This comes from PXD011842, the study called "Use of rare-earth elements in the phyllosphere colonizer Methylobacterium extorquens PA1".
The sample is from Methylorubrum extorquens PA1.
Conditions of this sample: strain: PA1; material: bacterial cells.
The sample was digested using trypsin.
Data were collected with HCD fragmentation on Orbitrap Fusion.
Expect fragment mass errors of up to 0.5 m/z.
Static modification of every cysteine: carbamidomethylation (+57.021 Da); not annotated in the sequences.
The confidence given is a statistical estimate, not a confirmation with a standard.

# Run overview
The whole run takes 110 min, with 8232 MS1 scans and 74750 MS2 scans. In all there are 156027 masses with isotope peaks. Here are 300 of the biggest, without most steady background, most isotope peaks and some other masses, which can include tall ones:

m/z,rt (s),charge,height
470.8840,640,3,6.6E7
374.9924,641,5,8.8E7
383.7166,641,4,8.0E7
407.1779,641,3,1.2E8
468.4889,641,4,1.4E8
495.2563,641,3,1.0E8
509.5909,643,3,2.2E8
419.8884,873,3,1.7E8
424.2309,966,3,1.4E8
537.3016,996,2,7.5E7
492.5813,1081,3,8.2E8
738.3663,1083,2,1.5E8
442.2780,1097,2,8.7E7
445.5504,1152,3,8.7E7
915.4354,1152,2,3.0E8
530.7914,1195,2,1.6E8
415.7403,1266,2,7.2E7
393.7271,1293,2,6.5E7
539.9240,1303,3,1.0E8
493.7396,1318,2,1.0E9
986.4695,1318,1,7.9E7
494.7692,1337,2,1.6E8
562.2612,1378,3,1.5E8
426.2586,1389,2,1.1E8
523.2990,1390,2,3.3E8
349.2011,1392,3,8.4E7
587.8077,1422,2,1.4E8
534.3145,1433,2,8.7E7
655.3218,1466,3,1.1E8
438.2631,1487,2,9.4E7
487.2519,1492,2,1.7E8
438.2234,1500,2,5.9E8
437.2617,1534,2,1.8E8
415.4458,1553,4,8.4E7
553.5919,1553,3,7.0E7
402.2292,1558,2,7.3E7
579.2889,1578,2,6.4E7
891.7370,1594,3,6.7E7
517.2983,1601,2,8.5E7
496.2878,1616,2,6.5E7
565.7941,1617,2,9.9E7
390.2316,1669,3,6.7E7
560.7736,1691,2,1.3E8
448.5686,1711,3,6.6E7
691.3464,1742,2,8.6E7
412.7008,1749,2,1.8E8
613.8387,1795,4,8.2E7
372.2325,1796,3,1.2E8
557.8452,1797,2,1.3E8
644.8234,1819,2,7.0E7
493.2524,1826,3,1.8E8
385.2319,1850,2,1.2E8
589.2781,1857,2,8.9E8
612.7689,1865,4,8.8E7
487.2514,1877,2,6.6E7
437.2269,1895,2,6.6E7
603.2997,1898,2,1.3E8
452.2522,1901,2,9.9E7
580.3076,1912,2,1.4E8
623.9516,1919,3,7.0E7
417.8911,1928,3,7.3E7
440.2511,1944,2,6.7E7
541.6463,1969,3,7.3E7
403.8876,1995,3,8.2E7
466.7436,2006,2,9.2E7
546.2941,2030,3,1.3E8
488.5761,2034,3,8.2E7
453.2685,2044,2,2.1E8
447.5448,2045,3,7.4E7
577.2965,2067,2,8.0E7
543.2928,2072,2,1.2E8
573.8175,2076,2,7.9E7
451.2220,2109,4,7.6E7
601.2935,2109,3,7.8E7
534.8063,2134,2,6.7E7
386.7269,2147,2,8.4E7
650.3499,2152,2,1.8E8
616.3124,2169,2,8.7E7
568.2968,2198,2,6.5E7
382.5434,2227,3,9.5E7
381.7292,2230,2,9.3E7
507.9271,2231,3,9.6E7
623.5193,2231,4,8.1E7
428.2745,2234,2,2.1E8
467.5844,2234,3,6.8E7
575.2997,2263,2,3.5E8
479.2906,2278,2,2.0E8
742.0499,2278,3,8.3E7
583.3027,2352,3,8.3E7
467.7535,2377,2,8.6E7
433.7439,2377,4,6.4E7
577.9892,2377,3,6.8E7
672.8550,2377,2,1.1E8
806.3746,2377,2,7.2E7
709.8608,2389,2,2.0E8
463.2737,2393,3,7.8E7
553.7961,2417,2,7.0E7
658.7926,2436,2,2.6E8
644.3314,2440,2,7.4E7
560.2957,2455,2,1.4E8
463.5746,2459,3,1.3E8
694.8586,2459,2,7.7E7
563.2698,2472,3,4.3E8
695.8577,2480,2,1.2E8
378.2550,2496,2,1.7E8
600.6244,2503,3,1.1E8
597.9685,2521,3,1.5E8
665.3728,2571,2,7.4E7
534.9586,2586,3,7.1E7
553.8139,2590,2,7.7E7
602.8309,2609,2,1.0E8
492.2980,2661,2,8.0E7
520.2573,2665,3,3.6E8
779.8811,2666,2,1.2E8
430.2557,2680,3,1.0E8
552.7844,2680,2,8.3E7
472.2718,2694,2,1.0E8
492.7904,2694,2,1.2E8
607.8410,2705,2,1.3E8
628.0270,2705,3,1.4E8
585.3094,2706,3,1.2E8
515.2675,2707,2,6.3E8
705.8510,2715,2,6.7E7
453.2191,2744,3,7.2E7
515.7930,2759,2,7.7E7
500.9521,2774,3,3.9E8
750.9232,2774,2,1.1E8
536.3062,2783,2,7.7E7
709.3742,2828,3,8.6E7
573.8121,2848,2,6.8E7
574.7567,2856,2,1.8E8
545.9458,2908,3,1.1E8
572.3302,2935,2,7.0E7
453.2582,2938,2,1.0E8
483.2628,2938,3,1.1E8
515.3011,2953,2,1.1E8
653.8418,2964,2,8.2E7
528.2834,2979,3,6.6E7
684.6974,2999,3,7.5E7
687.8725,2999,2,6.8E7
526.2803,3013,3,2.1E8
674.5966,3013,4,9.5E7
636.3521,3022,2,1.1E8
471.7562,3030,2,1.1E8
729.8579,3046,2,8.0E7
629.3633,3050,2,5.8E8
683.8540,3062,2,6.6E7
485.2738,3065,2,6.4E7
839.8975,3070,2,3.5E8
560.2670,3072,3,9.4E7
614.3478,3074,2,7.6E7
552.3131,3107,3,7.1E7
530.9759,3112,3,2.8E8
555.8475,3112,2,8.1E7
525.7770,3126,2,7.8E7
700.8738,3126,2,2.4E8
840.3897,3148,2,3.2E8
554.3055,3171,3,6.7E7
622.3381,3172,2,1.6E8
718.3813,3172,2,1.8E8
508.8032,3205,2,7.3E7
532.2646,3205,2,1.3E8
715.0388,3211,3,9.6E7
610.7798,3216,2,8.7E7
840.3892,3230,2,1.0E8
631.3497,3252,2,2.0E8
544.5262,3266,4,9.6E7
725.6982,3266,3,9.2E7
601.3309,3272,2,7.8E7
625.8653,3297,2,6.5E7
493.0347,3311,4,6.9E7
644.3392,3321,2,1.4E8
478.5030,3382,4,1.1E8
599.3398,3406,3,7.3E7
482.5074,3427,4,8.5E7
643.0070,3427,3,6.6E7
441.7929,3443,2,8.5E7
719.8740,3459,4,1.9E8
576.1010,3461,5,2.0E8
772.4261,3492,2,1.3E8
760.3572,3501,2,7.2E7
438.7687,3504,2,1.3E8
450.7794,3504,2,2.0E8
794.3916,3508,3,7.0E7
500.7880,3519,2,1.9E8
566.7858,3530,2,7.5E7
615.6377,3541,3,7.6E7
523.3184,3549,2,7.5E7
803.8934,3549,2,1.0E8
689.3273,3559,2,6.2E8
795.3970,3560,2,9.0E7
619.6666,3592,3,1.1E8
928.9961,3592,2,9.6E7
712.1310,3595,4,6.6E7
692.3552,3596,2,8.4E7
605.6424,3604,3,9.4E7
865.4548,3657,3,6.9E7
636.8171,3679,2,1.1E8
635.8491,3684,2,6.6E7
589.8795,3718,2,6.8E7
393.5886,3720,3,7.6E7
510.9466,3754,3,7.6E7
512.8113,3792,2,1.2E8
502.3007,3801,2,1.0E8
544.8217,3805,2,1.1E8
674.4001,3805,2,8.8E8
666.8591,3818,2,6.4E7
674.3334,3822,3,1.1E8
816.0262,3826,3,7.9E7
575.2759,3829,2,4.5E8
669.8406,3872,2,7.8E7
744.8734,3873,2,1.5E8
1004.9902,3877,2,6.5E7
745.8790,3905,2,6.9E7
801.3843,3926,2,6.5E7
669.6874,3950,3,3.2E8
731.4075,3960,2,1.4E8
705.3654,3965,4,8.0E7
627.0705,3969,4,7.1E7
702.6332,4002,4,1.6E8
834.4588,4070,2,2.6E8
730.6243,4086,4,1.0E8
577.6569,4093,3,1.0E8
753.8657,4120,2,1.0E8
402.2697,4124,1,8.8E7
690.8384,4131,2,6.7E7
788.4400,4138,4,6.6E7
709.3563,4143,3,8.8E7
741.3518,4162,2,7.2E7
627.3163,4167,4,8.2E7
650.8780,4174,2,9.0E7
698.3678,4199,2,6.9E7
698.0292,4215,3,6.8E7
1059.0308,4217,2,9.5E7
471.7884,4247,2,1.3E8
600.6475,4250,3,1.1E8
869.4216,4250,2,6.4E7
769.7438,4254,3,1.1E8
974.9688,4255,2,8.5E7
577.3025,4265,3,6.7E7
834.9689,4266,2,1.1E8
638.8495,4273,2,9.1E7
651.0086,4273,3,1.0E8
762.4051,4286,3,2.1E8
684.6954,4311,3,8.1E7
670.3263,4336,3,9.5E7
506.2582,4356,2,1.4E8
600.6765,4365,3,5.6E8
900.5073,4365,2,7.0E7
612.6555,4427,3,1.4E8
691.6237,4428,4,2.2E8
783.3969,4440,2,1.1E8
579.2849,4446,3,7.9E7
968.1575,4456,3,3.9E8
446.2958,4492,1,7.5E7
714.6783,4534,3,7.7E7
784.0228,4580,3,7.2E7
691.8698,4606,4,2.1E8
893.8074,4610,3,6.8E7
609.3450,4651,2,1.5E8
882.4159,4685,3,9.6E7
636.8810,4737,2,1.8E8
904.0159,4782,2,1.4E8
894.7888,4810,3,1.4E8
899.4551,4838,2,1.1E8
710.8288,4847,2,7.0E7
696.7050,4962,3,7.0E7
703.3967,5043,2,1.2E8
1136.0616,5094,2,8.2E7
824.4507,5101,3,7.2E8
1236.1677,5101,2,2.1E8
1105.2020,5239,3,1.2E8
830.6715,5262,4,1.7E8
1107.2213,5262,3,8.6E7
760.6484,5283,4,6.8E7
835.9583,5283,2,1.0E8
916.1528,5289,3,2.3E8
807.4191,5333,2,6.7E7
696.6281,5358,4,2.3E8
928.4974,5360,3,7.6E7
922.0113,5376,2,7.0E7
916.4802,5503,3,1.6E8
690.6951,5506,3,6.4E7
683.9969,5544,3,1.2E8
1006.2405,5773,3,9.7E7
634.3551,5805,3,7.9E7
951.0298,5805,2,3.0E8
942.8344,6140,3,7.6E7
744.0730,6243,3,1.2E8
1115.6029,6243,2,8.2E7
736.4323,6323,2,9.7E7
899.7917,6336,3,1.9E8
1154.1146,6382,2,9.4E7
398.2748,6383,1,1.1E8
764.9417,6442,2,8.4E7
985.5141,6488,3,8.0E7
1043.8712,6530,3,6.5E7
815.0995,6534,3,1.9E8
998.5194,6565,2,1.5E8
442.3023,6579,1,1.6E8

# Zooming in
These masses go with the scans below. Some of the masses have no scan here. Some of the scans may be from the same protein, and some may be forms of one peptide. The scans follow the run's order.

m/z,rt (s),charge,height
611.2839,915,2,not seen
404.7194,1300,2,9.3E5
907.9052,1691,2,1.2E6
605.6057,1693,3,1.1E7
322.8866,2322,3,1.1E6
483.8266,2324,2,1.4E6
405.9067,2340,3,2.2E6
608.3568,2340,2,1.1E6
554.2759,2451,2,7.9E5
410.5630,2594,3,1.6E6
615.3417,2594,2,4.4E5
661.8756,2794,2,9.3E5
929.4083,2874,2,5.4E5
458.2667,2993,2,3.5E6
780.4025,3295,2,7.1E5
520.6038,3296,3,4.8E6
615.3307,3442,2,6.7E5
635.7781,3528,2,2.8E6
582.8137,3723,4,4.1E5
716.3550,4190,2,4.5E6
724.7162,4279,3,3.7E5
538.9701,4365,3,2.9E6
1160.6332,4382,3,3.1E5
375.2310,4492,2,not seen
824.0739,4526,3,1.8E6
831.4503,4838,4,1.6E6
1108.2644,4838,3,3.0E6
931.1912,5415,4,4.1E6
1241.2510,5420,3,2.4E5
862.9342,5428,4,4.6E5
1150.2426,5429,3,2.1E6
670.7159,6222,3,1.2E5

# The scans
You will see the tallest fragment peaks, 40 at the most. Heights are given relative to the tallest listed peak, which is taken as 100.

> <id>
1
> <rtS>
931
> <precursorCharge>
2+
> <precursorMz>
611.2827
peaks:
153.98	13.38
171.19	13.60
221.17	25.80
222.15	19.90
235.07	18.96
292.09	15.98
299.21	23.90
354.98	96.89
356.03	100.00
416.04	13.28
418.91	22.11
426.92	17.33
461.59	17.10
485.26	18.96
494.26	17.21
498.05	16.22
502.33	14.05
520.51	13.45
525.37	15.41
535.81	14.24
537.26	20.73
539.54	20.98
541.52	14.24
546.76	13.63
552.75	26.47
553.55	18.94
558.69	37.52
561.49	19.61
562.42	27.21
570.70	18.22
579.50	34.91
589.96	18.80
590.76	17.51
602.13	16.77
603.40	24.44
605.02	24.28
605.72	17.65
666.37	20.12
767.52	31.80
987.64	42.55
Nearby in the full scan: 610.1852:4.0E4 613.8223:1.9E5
Putative IDs:
- SM[Oxidation]GYTEAYRK, 99%
Protein: Uncharacterized protein (KEC54_02065, A0AAX3WIG8, Methylorubrum extorquens)
Fragment ions: 235.07 = b2 | 292.09 = b3 | 494.26 = y8++ | 537.26 = y4 | 602.13 = prec-H2O++ | 666.37 = y5 | 767.52 = y6 | 987.64 = y8

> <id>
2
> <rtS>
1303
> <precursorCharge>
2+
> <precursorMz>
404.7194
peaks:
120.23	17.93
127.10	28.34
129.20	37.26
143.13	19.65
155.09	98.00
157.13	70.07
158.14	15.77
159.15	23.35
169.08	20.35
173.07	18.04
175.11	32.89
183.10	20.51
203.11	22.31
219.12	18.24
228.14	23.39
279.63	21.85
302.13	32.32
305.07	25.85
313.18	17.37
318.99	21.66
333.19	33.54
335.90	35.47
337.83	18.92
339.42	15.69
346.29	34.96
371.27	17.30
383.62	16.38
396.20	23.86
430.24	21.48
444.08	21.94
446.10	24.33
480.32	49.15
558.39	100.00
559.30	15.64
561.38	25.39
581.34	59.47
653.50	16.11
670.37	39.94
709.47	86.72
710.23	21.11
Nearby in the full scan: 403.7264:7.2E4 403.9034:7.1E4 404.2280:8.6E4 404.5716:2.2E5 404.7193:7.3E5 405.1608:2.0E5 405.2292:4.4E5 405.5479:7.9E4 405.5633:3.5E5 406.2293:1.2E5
Putative IDs:
- VGATFTGR, 99%
Protein: a variant or close relative of Ribonuclease R (rnr, A0AAX3WLK4, Methylorubrum extorquens)
Fragment ions: 120.23 = imm F | 129.20 = a2 | 157.13 = b2 | 175.11 = y1 | 228.14 = b3 | 333.19 = y3 | 480.32 = y4 | 581.34 = y5 | 709.47 = y7

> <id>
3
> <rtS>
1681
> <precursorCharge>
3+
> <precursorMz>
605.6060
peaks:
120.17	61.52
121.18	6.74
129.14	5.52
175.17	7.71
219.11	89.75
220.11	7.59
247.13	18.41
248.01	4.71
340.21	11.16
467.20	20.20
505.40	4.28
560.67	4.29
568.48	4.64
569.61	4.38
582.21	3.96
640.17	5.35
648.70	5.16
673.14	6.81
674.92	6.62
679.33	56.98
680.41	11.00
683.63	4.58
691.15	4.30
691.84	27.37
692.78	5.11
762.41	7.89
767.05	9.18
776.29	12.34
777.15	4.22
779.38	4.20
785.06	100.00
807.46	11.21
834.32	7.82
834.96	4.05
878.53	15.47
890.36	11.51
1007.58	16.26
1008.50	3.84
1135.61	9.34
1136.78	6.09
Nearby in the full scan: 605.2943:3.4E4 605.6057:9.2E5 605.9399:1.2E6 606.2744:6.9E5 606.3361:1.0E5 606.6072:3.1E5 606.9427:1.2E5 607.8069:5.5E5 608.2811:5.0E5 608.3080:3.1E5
Putative IDs:
- FVGESCKEAQPDYER, 99%
Protein: Uncharacterized protein (KEC54_02065, A0AAX3WIG8, Methylorubrum extorquens)
Fragment ions: 120.17 = imm F | 175.17 = y1 | 219.11 = a2 | 247.13 = b2 | 340.21 = y5++ | 467.20 = y3 | 568.48 = y9++ | 582.21 = y4 | 648.70 = y10++ | 674.92 = b12++ | 679.33 = y5 | 691.84 = y11++ | 776.29 = y13-H2O++ or y13-NH3++ | 785.06 = y13++ | 807.46 = y6 | 834.32 = y14++ | 878.53 = y7 | 1007.58 = y8 | 1135.61 = y9

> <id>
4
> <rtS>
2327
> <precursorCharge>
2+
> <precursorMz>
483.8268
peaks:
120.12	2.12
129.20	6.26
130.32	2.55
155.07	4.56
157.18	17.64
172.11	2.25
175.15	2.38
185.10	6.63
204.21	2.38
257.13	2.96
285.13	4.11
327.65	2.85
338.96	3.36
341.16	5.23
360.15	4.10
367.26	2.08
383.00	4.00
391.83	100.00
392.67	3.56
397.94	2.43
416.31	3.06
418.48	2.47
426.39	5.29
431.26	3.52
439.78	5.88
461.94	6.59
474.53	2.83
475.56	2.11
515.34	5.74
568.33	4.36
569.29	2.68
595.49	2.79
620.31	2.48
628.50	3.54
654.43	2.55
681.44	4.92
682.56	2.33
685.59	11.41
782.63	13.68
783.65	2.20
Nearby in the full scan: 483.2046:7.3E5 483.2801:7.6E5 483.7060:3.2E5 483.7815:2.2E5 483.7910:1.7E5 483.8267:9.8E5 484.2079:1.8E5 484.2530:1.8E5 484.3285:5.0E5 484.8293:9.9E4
Putative IDs:
- AIPGLVLRK, 99%
Protein: Uncharacterized protein (KEC54_02065, A0AAX3WIG8, Methylorubrum extorquens)
Fragment ions: 129.20 = y1-H2O | 157.18 = a2 | 185.10 = b2 | 391.83 = y7++ | 416.31 = y3 | 515.34 = y4 | 628.50 = y5 | 685.59 = y6 | 782.63 = y7 | 783.65 = y7 isotope

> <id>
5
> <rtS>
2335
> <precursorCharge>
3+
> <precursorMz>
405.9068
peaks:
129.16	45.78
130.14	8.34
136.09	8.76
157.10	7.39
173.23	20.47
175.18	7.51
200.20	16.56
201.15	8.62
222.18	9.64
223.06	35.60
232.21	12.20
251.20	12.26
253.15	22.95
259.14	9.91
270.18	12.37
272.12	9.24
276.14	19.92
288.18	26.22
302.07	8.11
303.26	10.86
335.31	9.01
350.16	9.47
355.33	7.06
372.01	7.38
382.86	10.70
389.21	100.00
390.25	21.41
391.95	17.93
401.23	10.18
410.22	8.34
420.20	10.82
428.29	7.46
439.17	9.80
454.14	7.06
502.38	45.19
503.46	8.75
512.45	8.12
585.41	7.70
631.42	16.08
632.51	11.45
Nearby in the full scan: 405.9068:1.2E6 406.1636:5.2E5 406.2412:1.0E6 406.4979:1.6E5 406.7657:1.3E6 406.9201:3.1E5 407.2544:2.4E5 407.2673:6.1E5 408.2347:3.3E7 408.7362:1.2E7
Putative IDs:
- AKTGINELLRT, 99%
Protein: 2,3,4,5-tetrahydropyridine-2,6-dicarboxylate N-succinyltransferase (dapD, A9W317, Methylorubrum extorquens)
Fragment ions: 200.20 = b2 | 259.14 = y2-NH3 | 276.14 = y2 | 389.21 = y3 | 390.25 = y3 isotope | 502.38 = y4 | 503.46 = y4 isotope | 585.41 = b6 | 631.42 = y5

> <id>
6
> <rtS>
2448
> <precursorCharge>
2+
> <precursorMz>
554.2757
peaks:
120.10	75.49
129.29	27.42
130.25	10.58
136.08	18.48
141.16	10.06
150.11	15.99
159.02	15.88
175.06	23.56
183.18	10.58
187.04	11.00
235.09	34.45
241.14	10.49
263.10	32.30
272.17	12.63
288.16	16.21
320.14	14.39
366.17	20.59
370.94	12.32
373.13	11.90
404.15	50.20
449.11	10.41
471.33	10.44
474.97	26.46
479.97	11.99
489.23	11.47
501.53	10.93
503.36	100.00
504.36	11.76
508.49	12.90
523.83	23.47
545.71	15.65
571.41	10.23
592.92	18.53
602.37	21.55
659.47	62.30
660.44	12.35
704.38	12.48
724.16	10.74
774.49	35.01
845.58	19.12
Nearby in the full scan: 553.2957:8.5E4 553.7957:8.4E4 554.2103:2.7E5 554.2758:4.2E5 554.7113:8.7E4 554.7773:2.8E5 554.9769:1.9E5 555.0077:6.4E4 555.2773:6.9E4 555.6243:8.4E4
Putative IDs:
- ADFDGVVTQR, 99%
Protein: RND efflux transporter, MFP subunit (cliB, A0A2N9AK57, Methylorubrum extorquens)
Fragment ions: 120.10 = imm F | 175.06 = y1 | 187.04 = b2 | 404.15 = y3 | 449.11 = b4 | 503.36 = y4 | 504.36 = y4 isotope | 602.37 = y5 | 659.47 = y6 | 660.44 = y6 isotope | 704.38 = b7 | 774.49 = y7

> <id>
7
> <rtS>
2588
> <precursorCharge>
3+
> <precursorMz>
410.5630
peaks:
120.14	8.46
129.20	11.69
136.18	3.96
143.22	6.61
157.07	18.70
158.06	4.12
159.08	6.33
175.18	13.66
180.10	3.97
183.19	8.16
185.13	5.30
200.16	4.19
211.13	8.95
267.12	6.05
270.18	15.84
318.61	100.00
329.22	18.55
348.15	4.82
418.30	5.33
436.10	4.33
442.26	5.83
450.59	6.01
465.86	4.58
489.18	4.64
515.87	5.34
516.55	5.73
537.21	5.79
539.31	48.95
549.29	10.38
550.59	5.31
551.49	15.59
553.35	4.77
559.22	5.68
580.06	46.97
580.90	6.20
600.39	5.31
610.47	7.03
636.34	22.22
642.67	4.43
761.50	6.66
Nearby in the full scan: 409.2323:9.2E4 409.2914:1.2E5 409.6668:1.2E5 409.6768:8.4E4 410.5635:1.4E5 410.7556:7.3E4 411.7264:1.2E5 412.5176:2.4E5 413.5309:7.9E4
Putative IDs:
- AGALRPDLFNR, 99%
Protein: Ribonuclease R (rnr, A0AAX3WLK4, Methylorubrum extorquens)
Fragment ions: 120.14 = imm F | 129.20 = b2 | 157.07 = y1-H2O or b4++ | 175.18 = y1 | 200.16 = b3 | 418.30 = y3-H2O | 515.87 = y8++ | 549.29 = y4 | 551.49 = y9++ | 580.06 = y10++ | 761.50 = y6

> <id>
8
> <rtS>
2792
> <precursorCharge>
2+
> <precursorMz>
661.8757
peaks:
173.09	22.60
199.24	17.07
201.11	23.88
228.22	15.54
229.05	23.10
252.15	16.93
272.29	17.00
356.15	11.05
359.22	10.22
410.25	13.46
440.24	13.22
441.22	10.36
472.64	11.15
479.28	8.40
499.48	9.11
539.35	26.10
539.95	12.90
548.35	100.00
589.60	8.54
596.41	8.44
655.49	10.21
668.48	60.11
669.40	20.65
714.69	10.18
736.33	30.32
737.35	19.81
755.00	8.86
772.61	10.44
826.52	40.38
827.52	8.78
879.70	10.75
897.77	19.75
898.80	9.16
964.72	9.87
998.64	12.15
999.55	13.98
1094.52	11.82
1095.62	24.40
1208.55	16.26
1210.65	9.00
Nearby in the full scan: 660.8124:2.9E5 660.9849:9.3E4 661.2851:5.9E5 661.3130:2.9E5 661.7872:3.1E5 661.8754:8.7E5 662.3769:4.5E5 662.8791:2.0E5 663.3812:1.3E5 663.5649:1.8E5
Putative IDs:
- INPTAGTPVLPSR, 99%
Protein: Ribonuclease R (rnr, A0AAX3WLK4, Methylorubrum extorquens)
Fragment ions: 228.22 = b2 | 359.22 = y3 | 479.28 = b5-H2O | 548.35 = y11++ | 596.41 = y12-H2O++ | 655.49 = b7 | 668.48 = y6 | 669.40 = y6 isotope | 826.52 = y8 | 827.52 = y8 isotope | 964.72 = b10 | 998.64 = y10 | 1095.62 = y11

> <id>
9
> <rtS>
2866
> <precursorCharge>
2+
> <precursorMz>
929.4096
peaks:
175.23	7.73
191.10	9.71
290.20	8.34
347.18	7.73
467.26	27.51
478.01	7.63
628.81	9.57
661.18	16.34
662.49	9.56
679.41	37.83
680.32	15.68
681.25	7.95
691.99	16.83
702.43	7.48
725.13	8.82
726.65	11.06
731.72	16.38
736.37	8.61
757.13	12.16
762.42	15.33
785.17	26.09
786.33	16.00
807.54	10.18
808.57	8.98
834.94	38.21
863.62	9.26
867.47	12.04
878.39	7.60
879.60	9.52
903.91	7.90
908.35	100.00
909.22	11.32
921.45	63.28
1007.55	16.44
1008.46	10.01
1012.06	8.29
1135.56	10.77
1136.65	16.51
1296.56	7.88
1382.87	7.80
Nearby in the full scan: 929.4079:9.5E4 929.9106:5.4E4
Relative to scan 3, this peptide measures about 43.01 Da heavier. Shared peaks include scan 3's y3, y5, y6, y7, y8, y9, y11++ and y13++. Shifted by that mass: that scan's b2 to 290.20.
Putative IDs:
- [Carbamyl]-FVGESCKEAQPDYER, 90%
Protein: Uncharacterized protein (KEC54_02065, A0AAX3WIG8, Methylorubrum extorquens)
Fragment ions: 175.23 = y1 | 191.10 = b1 | 290.20 = b2 | 347.18 = b3 | 467.26 = y3 | 679.41 = y5 | 680.32 = y5 isotope | 691.99 = y11++ | 785.17 = y13++ | 807.54 = y6 | 878.39 = y7 | 1007.55 = y8 | 1008.46 = y8 isotope | 1135.56 = y9

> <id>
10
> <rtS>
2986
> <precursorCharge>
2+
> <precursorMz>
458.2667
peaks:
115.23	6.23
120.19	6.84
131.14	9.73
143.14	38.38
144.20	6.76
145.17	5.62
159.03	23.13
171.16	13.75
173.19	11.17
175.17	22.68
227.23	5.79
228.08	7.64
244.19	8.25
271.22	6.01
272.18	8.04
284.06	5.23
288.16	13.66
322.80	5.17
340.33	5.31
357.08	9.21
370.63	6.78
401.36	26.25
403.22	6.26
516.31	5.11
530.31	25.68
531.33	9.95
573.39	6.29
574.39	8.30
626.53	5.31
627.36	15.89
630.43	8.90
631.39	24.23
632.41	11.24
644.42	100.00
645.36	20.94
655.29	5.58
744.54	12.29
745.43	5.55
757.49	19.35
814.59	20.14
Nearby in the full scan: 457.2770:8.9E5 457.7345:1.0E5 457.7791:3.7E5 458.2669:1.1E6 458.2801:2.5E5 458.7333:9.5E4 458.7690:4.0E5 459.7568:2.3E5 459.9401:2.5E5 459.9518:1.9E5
Putative IDs:
- TGINELLR, 99%
Protein: 2,3,4,5-tetrahydropyridine-2,6-dicarboxylate N-succinyltransferase (dapD, A9W317, Methylorubrum extorquens)
Fragment ions: 131.14 = a2 | 159.03 = b2 | 175.17 = y1 | 244.19 = a3 | 271.22 = y2-NH3 | 272.18 = b3 | 288.16 = y2 | 322.80 = y5++ | 401.36 = y3 | 530.31 = y4 | 531.33 = y4 isotope | 626.53 = y5-H2O | 627.36 = y5-NH3 | 644.42 = y5 | 645.36 = y5 isotope | 757.49 = y6 | 814.59 = y7

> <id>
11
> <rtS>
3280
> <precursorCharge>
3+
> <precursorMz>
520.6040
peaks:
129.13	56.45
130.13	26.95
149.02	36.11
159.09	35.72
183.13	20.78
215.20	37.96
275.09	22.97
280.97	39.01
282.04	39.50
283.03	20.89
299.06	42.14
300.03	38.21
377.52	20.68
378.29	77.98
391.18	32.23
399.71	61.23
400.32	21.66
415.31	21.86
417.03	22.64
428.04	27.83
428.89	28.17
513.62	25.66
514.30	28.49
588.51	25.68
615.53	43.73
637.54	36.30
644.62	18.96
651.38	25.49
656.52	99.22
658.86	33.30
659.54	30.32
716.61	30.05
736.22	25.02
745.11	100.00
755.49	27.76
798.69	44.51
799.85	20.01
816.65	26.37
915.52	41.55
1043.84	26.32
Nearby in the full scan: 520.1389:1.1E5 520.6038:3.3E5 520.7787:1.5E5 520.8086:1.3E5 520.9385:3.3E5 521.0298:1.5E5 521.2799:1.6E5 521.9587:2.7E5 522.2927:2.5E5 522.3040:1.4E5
Putative IDs:
- AGDSWQVNQWLKK, 99%
Protein: 2,3,4,5-tetrahydropyridine-2,6-dicarboxylate N-succinyltransferase (dapD, A9W317, Methylorubrum extorquens)
Fragment ions: 129.13 = b2 or y1-H2O | 159.09 = imm W | 275.09 = y2 | 615.53 = y9++ | 658.86 = y10++ | 716.61 = y11++ | 745.11 = y12++ | 816.65 = y6 | 915.52 = y7 | 1043.84 = y8

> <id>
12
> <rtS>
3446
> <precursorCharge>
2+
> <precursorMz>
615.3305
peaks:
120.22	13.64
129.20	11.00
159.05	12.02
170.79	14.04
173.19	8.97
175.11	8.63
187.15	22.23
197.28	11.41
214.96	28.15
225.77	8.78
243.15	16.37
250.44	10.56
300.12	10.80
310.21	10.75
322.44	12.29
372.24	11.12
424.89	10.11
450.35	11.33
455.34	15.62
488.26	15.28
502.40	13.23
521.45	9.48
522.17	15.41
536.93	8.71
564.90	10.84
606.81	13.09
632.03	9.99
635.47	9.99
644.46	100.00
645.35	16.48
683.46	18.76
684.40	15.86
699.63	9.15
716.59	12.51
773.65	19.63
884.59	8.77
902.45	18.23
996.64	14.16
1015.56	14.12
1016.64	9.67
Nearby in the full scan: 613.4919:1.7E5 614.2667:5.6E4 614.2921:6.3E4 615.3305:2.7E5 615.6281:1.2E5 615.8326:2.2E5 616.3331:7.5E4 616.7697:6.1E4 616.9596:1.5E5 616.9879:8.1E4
Putative IDs:
- LTLEEPGPAFR, 99%
Protein: RND efflux transporter, MFP subunit (cliB, A0A2N9AK57, Methylorubrum extorquens)
Fragment ions: 120.22 = imm F | 175.11 = y1 | 187.15 = a2 | 197.28 = b2-H2O | 300.12 = a3 | 310.21 = b3-H2O | 322.44 = y2 | 644.46 = y6 | 645.35 = y6 isotope | 683.46 = b6 | 773.65 = y7 | 884.59 = y8-H2O | 902.45 = y8 | 1015.56 = y9 | 1016.64 = y9 isotope

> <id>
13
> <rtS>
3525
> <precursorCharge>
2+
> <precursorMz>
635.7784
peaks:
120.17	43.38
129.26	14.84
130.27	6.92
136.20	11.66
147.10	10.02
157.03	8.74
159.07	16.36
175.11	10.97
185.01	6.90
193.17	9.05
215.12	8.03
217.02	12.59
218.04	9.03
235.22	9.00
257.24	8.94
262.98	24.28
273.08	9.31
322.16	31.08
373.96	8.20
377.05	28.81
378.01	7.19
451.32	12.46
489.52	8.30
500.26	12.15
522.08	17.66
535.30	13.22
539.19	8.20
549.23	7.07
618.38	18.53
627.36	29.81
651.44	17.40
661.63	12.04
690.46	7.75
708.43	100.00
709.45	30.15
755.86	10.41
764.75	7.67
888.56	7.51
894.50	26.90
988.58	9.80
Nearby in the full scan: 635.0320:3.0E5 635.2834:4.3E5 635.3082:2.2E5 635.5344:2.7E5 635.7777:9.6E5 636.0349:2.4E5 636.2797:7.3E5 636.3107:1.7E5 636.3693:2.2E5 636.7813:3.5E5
Putative IDs:
- FDNWGEAEFR, 99%
Protein: 2,3,4,5-tetrahydropyridine-2,6-dicarboxylate N-succinyltransferase (dapD, A9W317, Methylorubrum extorquens)
Fragment ions: 157.03 = y1-H2O | 159.07 = imm W | 175.11 = y1 | 235.22 = a2 | 262.98 = b2 | 322.16 = y2 | 377.05 = b3 | 378.01 = b3 isotope | 451.32 = y3 | 522.08 = y4 | 535.30 = a4 | 651.44 = y5 | 690.46 = y6-H2O | 708.43 = y6 | 709.45 = y6 isotope | 894.50 = y7

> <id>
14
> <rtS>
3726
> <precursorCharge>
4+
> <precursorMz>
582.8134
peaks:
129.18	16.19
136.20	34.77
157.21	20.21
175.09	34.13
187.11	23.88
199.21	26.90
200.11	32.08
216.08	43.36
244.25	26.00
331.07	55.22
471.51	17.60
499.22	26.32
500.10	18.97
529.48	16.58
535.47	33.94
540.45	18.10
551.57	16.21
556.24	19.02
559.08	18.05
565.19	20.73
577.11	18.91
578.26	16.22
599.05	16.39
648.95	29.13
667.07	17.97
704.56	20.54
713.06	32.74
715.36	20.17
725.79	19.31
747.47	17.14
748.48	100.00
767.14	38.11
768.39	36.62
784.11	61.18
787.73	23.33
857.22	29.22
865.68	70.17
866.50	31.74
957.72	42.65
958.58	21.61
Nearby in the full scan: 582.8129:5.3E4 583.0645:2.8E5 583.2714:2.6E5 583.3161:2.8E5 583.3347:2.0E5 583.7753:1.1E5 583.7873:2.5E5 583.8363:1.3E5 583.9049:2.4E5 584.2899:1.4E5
Putative IDs:
- SQAQAIYAAQNLGHFGLNLRR, 99%
Protein: Ribonuclease R (rnr, A0AAX3WLK4, Methylorubrum extorquens)
Fragment ions: 136.20 = imm Y | 175.09 = y1 | 216.08 = b2 | 331.07 = y2 | 535.47 = y9++ | 540.45 = y4-H2O | 648.95 = y11++ | 713.06 = y12++ | 748.48 = y13++ | 784.11 = y14++ | 865.68 = y15++ | 957.72 = y17++

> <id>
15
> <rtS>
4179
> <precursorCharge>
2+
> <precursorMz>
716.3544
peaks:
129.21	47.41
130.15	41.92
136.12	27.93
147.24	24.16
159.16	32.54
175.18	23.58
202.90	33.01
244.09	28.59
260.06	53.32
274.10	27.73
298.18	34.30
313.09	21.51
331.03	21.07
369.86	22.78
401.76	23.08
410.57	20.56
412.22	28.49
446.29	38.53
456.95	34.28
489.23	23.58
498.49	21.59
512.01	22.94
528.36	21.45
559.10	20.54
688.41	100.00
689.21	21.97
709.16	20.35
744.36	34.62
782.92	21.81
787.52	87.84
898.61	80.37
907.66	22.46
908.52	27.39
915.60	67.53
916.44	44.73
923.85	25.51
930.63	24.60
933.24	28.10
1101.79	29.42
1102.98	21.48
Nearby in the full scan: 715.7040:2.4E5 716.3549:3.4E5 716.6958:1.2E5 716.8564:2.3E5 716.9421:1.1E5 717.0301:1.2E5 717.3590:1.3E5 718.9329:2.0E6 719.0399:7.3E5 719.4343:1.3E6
Against scan 11, this peptide measures about 128.10 Da lighter. Moved by the same mass: scan 11's y2 to 147.24 (y1 here), y6 to 688.41 (y5 here), y7 to 787.52 (y6 here), y8 to 915.60 (y7 here).
Putative IDs:
- AGDSWQVNQWLK, 99%
Protein: 2,3,4,5-tetrahydropyridine-2,6-dicarboxylate N-succinyltransferase (dapD, A9W317, Methylorubrum extorquens)
Fragment ions: 129.21 = b2 | 147.24 = y1 | 159.16 = imm W | 244.09 = b3 | 260.06 = y2 | 313.09 = b4-H2O | 331.03 = b4 | 446.29 = y3 | 489.23 = a5 | 688.41 = y5 | 689.21 = y5 isotope | 744.36 = b7 | 787.52 = y6 | 915.60 = y7 | 916.44 = y7 isotope | 1101.79 = y8 | 1102.98 = y8 isotope

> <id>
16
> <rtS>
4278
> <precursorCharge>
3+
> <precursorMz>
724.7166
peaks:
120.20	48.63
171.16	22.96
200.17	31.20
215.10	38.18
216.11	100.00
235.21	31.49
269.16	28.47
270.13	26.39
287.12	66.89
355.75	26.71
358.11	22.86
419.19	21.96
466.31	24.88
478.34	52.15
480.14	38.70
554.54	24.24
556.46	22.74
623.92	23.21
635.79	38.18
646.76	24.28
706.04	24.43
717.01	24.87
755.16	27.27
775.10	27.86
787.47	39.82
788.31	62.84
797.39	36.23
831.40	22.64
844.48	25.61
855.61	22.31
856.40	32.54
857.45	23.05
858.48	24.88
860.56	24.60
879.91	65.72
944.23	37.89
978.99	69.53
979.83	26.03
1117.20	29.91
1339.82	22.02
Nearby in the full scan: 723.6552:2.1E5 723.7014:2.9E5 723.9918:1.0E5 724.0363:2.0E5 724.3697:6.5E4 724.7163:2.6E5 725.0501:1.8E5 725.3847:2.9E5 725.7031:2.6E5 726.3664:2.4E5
Compared with scan 14, the neutral mass is about 156.10 Da lighter. Shared peaks include that scan's b2. Shifted by that mass, divided by the ion's charge: scan 14's y14++ to 706.04 (y13++ here), y15++ to 787.47 (y14++ here), y17++ to 879.91 (y16++ here).
Putative IDs:
- SQAQAIYAAQNLGHFGLNLR, 90%
Protein: Ribonuclease R (rnr, A0AAX3WLK4, Methylorubrum extorquens)
Fragment ions: 120.20 = imm F | 216.11 = b2 | 269.16 = b3-H2O | 287.12 = b3 | 706.04 = y13++ | 787.47 = y14++ | 856.40 = y7 | 857.45 = y7 isotope | 879.91 = y16++ | 978.99 = y18++ | 1339.82 = y12

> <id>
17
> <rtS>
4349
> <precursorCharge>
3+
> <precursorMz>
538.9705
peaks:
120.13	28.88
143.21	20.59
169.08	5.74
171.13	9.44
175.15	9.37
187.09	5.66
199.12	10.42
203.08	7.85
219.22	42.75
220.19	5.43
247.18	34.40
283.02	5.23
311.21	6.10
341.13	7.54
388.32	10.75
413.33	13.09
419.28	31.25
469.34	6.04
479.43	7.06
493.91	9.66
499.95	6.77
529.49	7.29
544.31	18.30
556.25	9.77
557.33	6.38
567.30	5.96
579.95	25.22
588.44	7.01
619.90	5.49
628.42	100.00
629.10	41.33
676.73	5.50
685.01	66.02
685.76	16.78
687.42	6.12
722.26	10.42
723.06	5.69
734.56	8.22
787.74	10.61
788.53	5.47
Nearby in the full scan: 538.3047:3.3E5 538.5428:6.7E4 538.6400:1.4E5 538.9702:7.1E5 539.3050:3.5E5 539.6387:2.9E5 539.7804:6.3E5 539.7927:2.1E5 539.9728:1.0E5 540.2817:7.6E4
Putative IDs:
- FVLPATALLDADGRR, 99%
Protein: RND efflux transporter, MFP subunit (cliB, A0A2N9AK57, Methylorubrum extorquens)
Fragment ions: 120.13 = imm F | 175.15 = y1 | 219.22 = a2 | 247.18 = b2 | 388.32 = y3 | 419.28 = y12+++ | 493.91 = y9++ | 544.31 = y10++ | 556.25 = y5-H2O | 579.95 = y11++ | 628.42 = y12++ | 685.01 = y13++ | 734.56 = y14++

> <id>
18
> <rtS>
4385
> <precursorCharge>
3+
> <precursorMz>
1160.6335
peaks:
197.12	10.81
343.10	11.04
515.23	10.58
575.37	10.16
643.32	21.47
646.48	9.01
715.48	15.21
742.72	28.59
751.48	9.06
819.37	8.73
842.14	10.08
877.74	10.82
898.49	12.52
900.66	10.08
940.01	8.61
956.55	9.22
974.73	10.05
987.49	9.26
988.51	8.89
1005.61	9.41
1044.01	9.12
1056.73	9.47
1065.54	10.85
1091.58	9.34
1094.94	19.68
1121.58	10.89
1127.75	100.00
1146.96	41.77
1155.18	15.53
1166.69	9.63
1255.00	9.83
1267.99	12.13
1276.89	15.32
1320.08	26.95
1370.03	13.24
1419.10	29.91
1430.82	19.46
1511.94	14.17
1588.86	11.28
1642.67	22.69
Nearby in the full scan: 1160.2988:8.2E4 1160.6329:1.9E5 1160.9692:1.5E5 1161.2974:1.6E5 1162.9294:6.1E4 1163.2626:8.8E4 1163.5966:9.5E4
Putative IDs:
- VPPYSVVVSGTTPGKPLPDGTPGPGLYCAVIVKR via the M+1 peak, 90%
Protein: 2,3,4,5-tetrahydropyridine-2,6-dicarboxylate N-succinyltransferase (dapD, A9W317, Methylorubrum extorquens)
Fragment ions: 197.12 = b2 | 515.23 = y4 | 643.32 = b6 | 715.48 = y13++ | 900.66 = y17++ | 1005.61 = y19++ | 1065.54 = b22-NH3++ or b22-H2O++ | 1094.94 = y32+++ | 1121.58 = y9 | 1127.75 = y33+++ | 1146.96 = y22++ | 1320.08 = y26++ | 1419.10 = y28++ | 1511.94 = y30++ | 1588.86 = b32++

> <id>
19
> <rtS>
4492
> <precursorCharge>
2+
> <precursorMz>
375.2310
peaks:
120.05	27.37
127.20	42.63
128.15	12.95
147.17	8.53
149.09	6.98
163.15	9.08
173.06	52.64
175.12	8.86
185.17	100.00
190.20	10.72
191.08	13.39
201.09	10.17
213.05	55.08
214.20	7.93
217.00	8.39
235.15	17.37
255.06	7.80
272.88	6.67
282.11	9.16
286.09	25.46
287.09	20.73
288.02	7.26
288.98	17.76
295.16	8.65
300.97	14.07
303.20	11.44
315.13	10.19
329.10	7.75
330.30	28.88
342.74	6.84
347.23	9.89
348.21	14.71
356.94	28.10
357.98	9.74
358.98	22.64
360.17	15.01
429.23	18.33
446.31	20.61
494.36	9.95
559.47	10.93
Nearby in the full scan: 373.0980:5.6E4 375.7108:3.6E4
Putative IDs: not identified

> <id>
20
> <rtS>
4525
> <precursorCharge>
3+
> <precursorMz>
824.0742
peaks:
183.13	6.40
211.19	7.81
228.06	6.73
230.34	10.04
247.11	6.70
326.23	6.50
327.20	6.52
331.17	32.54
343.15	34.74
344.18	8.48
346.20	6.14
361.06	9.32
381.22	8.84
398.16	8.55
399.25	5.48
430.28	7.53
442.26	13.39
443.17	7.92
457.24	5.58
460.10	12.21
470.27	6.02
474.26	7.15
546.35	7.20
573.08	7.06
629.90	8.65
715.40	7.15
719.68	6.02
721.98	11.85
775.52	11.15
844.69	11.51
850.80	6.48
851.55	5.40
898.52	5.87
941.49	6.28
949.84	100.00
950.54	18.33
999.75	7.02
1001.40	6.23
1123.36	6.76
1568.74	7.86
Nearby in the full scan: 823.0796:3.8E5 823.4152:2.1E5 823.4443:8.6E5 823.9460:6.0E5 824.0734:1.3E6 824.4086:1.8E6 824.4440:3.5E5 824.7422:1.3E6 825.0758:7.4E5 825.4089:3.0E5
Putative IDs:
- LNDMVPIEGGPGSSAWWDKVPSK, 90%
Protein: 2,3,4,5-tetrahydropyridine-2,6-dicarboxylate N-succinyltransferase (dapD, A9W317, Methylorubrum extorquens)
Fragment ions: 211.19 = b2-NH3 | 228.06 = b2 | 326.23 = b3-NH3 | 331.17 = y3 | 343.15 = b3 | 430.28 = y4 | 457.24 = b4-NH3 | 474.26 = b4 | 573.08 = b5 | 844.69 = y16++ | 949.84 = y18++ | 1123.36 = b11

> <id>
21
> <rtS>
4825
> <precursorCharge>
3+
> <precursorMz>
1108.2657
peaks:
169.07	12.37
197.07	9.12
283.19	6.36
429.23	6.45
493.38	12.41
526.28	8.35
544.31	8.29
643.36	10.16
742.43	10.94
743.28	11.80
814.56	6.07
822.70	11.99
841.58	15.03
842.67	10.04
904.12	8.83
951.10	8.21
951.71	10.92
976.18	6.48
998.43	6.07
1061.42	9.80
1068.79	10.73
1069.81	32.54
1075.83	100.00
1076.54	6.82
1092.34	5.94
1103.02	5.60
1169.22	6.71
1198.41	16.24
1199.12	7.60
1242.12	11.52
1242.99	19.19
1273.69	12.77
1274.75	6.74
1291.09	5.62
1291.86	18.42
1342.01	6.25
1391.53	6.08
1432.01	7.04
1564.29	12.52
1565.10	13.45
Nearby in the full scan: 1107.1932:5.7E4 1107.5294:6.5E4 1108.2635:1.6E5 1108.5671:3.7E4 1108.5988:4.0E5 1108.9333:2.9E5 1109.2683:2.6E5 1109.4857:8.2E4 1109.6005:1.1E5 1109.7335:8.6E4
Putative IDs:
- VPPYSVVVSGTTPGKPLPDGTPGPGLYCAVIVK, 90%
Protein: 2,3,4,5-tetrahydropyridine-2,6-dicarboxylate N-succinyltransferase (dapD, A9W317, Methylorubrum extorquens)
Fragment ions: 169.07 = a2 | 197.07 = b2 | 429.23 = a4 | 493.38 = b10++ | 526.28 = b5-H2O | 544.31 = b5 | 643.36 = b6 | 742.43 = b7 | 822.70 = y16++ | 841.58 = b8 | 842.67 = b8 isotope | 1068.79 = y21++ | 1198.41 = y24++ | 1242.12 = y25++ | 1273.69 = y12 | 1274.75 = y12 isotope | 1291.09 = y26++ | 1564.29 = y31++

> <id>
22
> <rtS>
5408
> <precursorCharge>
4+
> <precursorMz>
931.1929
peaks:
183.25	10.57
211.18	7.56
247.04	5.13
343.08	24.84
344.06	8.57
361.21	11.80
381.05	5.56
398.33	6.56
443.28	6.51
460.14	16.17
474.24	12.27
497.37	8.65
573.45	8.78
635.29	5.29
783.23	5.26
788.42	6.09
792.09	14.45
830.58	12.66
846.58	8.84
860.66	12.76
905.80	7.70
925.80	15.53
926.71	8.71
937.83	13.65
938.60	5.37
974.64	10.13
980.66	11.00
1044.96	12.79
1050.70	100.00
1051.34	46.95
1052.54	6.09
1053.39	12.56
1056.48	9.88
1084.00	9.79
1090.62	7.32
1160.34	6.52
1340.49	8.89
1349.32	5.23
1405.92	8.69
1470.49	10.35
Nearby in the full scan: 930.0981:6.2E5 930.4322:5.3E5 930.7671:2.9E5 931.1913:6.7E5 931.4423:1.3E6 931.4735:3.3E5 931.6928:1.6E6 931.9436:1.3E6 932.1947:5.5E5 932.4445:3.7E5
Relative to scan 20, this peptide measures about 1251.54 Da heavier. Recurring here: that scan's b3, b4 and b5. Moved by the same mass, divided by the ion's charge: scan 20's y16++ to 1470.49 (y26++ here).
Putative IDs:
- LNDMVPIEGGPGSSAWWDKVPSKFDNWGEAEFR, 90%
Protein: 2,3,4,5-tetrahydropyridine-2,6-dicarboxylate N-succinyltransferase (dapD, A9W317, Methylorubrum extorquens)
Fragment ions: 211.18 = b2-NH3 | 343.08 = b3 | 474.24 = b4 | 573.45 = b5 | 792.09 = y13++ | 974.64 = y26-H2O+++ | 980.66 = y26+++ | 1050.70 = y28+++ | 1056.48 = y17++ | 1405.92 = y25++ or b26-H2O++ | 1470.49 = y26++

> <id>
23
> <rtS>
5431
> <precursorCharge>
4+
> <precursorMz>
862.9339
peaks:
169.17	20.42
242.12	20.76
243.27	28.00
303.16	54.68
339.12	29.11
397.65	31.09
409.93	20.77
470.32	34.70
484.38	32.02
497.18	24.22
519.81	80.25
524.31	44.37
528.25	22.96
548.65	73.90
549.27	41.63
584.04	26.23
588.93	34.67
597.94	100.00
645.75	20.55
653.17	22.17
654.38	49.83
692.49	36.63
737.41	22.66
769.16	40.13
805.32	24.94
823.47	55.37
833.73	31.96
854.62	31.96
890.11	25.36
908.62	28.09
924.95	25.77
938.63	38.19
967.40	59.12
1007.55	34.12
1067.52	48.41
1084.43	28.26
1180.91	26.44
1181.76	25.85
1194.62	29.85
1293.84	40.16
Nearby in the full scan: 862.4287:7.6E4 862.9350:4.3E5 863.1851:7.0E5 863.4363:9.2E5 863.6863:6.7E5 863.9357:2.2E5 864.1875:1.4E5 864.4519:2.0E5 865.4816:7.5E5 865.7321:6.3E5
Putative IDs:
- NCHISGGAGIAGVLEPLQANPVIIEDNCFVGAR, 90%
Protein: 2,3,4,5-tetrahydropyridine-2,6-dicarboxylate N-succinyltransferase (dapD, A9W317, Methylorubrum extorquens)
Fragment ions: 303.16 = y3 | 484.38 = b10++ | 519.81 = b11++ | 548.65 = b12++ | 549.27 = y5 | 597.94 = b13++ | 654.38 = b14++ | 805.32 = y7-H2O | 823.47 = y7 | 854.62 = b9 | 938.63 = y8 | 967.40 = b10 | 1067.52 = y9 | 1194.62 = b13 | 1293.84 = y11

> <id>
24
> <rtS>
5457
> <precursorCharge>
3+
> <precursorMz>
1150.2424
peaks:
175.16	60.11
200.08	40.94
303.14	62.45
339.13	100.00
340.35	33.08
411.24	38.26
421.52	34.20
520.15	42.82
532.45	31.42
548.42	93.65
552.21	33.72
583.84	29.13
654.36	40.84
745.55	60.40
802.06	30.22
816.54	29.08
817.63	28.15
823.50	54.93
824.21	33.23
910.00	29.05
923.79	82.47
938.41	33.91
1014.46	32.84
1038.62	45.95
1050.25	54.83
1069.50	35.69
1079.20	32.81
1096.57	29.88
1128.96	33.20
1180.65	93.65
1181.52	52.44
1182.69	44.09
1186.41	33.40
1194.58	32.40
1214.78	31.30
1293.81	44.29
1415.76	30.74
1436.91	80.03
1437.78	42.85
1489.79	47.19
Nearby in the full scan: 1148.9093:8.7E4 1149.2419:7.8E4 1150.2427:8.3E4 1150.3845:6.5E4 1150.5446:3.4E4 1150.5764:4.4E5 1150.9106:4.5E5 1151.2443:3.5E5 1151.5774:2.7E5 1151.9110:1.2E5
Same neutral mass as scan 23, in a different charge state and at about the same time. Recurring here: that scan's b11++, b12++, b13, b14++, y3, y7, y8 and y11.
Putative IDs:
- NCHISGGAGIAGVLEPLQANPVIIEDNCFVGAR, 90%
Protein: 2,3,4,5-tetrahydropyridine-2,6-dicarboxylate N-succinyltransferase (dapD, A9W317, Methylorubrum extorquens)
Fragment ions: 175.16 = y1 | 303.14 = y3 | 520.15 = b11++ | 548.42 = b12++ | 654.36 = b14++ | 745.55 = y13++ | 823.50 = y7 | 824.21 = b17++ | 923.79 = b19++ | 938.41 = y8 | 1038.62 = b11 | 1180.65 = y10 | 1181.52 = y10 isotope | 1194.58 = b13 | 1293.81 = y11 | 1436.91 = b15 | 1437.78 = b15 isotope | 1489.79 = y13

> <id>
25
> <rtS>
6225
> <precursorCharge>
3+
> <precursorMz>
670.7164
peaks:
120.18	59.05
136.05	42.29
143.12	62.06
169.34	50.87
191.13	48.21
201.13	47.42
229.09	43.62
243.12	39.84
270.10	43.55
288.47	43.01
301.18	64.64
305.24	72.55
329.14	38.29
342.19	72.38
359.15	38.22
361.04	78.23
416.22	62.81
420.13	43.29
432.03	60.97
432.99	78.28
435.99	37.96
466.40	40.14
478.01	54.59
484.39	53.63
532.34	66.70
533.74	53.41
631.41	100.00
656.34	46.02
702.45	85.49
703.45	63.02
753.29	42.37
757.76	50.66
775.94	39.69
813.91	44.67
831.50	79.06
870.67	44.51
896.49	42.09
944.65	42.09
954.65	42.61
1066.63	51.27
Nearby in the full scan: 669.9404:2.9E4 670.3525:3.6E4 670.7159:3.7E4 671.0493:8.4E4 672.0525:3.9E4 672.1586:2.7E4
Putative IDs:
- LSSLQPMLPVLEAVVQTGK, 90%
Fragment ions: 201.13 = b2 | 305.24 = y3 | 416.22 = y8++ or y4-NH3 | 484.39 = b9++ | 532.34 = y5 | 533.74 = b10++ | 631.41 = y6 | 702.45 = y7 | 831.50 = y8 | 944.65 = y9 | 1066.63 = b10

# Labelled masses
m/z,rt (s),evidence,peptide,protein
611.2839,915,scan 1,SM[Oxidation]GYTEAYRK,Uncharacterized protein (A0AAX3WIG8)
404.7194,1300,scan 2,VGATFTGR,a variant or close relative of rnr
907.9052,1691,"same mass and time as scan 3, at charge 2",FVGESCKEAQPDYER,Uncharacterized protein (A0AAX3WIG8)
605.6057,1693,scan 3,FVGESCKEAQPDYER,Uncharacterized protein (A0AAX3WIG8)
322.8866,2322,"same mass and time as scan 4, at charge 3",AIPGLVLRK,Uncharacterized protein (A0AAX3WIG8)
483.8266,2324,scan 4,AIPGLVLRK,Uncharacterized protein (A0AAX3WIG8)
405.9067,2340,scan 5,AKTGINELLRT,dapD
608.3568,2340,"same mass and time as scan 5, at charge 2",AKTGINELLRT,dapD
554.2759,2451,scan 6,ADFDGVVTQR,cliB
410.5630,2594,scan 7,AGALRPDLFNR,rnr
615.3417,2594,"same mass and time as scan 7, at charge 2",AGALRPDLFNR,rnr
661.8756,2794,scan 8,INPTAGTPVLPSR,rnr
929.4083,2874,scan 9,[Carbamyl]-FVGESCKEAQPDYER,Uncharacterized protein (A0AAX3WIG8)
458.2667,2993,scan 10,TGINELLR,dapD
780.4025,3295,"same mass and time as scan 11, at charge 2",AGDSWQVNQWLKK,dapD
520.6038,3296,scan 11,AGDSWQVNQWLKK,dapD
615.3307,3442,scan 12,LTLEEPGPAFR,cliB
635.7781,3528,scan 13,FDNWGEAEFR,dapD
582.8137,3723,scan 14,SQAQAIYAAQNLGHFGLNLRR,rnr
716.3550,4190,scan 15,AGDSWQVNQWLK,dapD
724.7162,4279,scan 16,SQAQAIYAAQNLGHFGLNLR,rnr
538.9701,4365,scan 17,FVLPATALLDADGRR,cliB
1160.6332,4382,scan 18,VPPYSVVVSGTTPGKPLPDGTPGPGLYCAVIVKR via the M+1 peak,dapD
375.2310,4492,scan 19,unknown,-
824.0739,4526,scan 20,LNDMVPIEGGPGSSAWWDKVPSK,dapD
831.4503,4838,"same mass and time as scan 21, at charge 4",VPPYSVVVSGTTPGKPLPDGTPGPGLYCAVIVK,dapD
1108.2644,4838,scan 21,VPPYSVVVSGTTPGKPLPDGTPGPGLYCAVIVK,dapD
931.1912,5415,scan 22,LNDMVPIEGGPGSSAWWDKVPSKFDNWGEAEFR,dapD
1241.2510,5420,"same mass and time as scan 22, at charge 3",LNDMVPIEGGPGSSAWWDKVPSKFDNWGEAEFR,dapD
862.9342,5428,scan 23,NCHISGGAGIAGVLEPLQANPVIIEDNCFVGAR,dapD
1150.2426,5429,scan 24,NCHISGGAGIAGVLEPLQANPVIIEDNCFVGAR,dapD
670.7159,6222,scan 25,LSSLQPMLPVLEAVVQTGK,-

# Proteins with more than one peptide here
- Scans 1, 3, 4 and 9: 3 peptides of Uncharacterized protein (KEC54_02065, A0AAX3WIG8, Methylorubrum extorquens). These scans cover residues 73-87, 111-120 and 139-147 of its 149 residues.
- Scans 2, 7, 8, 14 and 16: 5 peptides of Ribonuclease R (rnr, A0AAX3WLK4, Methylorubrum extorquens) or of its close relatives.
- Scans 5, 10, 11, 13, 15, 18, 20, 21, 22, 23 and 24: 10 peptides of 2,3,4,5-tetrahydropyridine-2,6-dicarboxylate N-succinyltransferase (dapD, A9W317, Methylorubrum extorquens). These scans cover residues 50-62, 70-102, 158-190, 230-263 and 270-280 of its 280 residues.
- Scans 6, 12 and 17: 3 peptides of RND efflux transporter, MFP subunit (cliB, A0A2N9AK57, Methylorubrum extorquens). These scans cover residues 173-182, 259-269 and 286-300 of its 387 residues.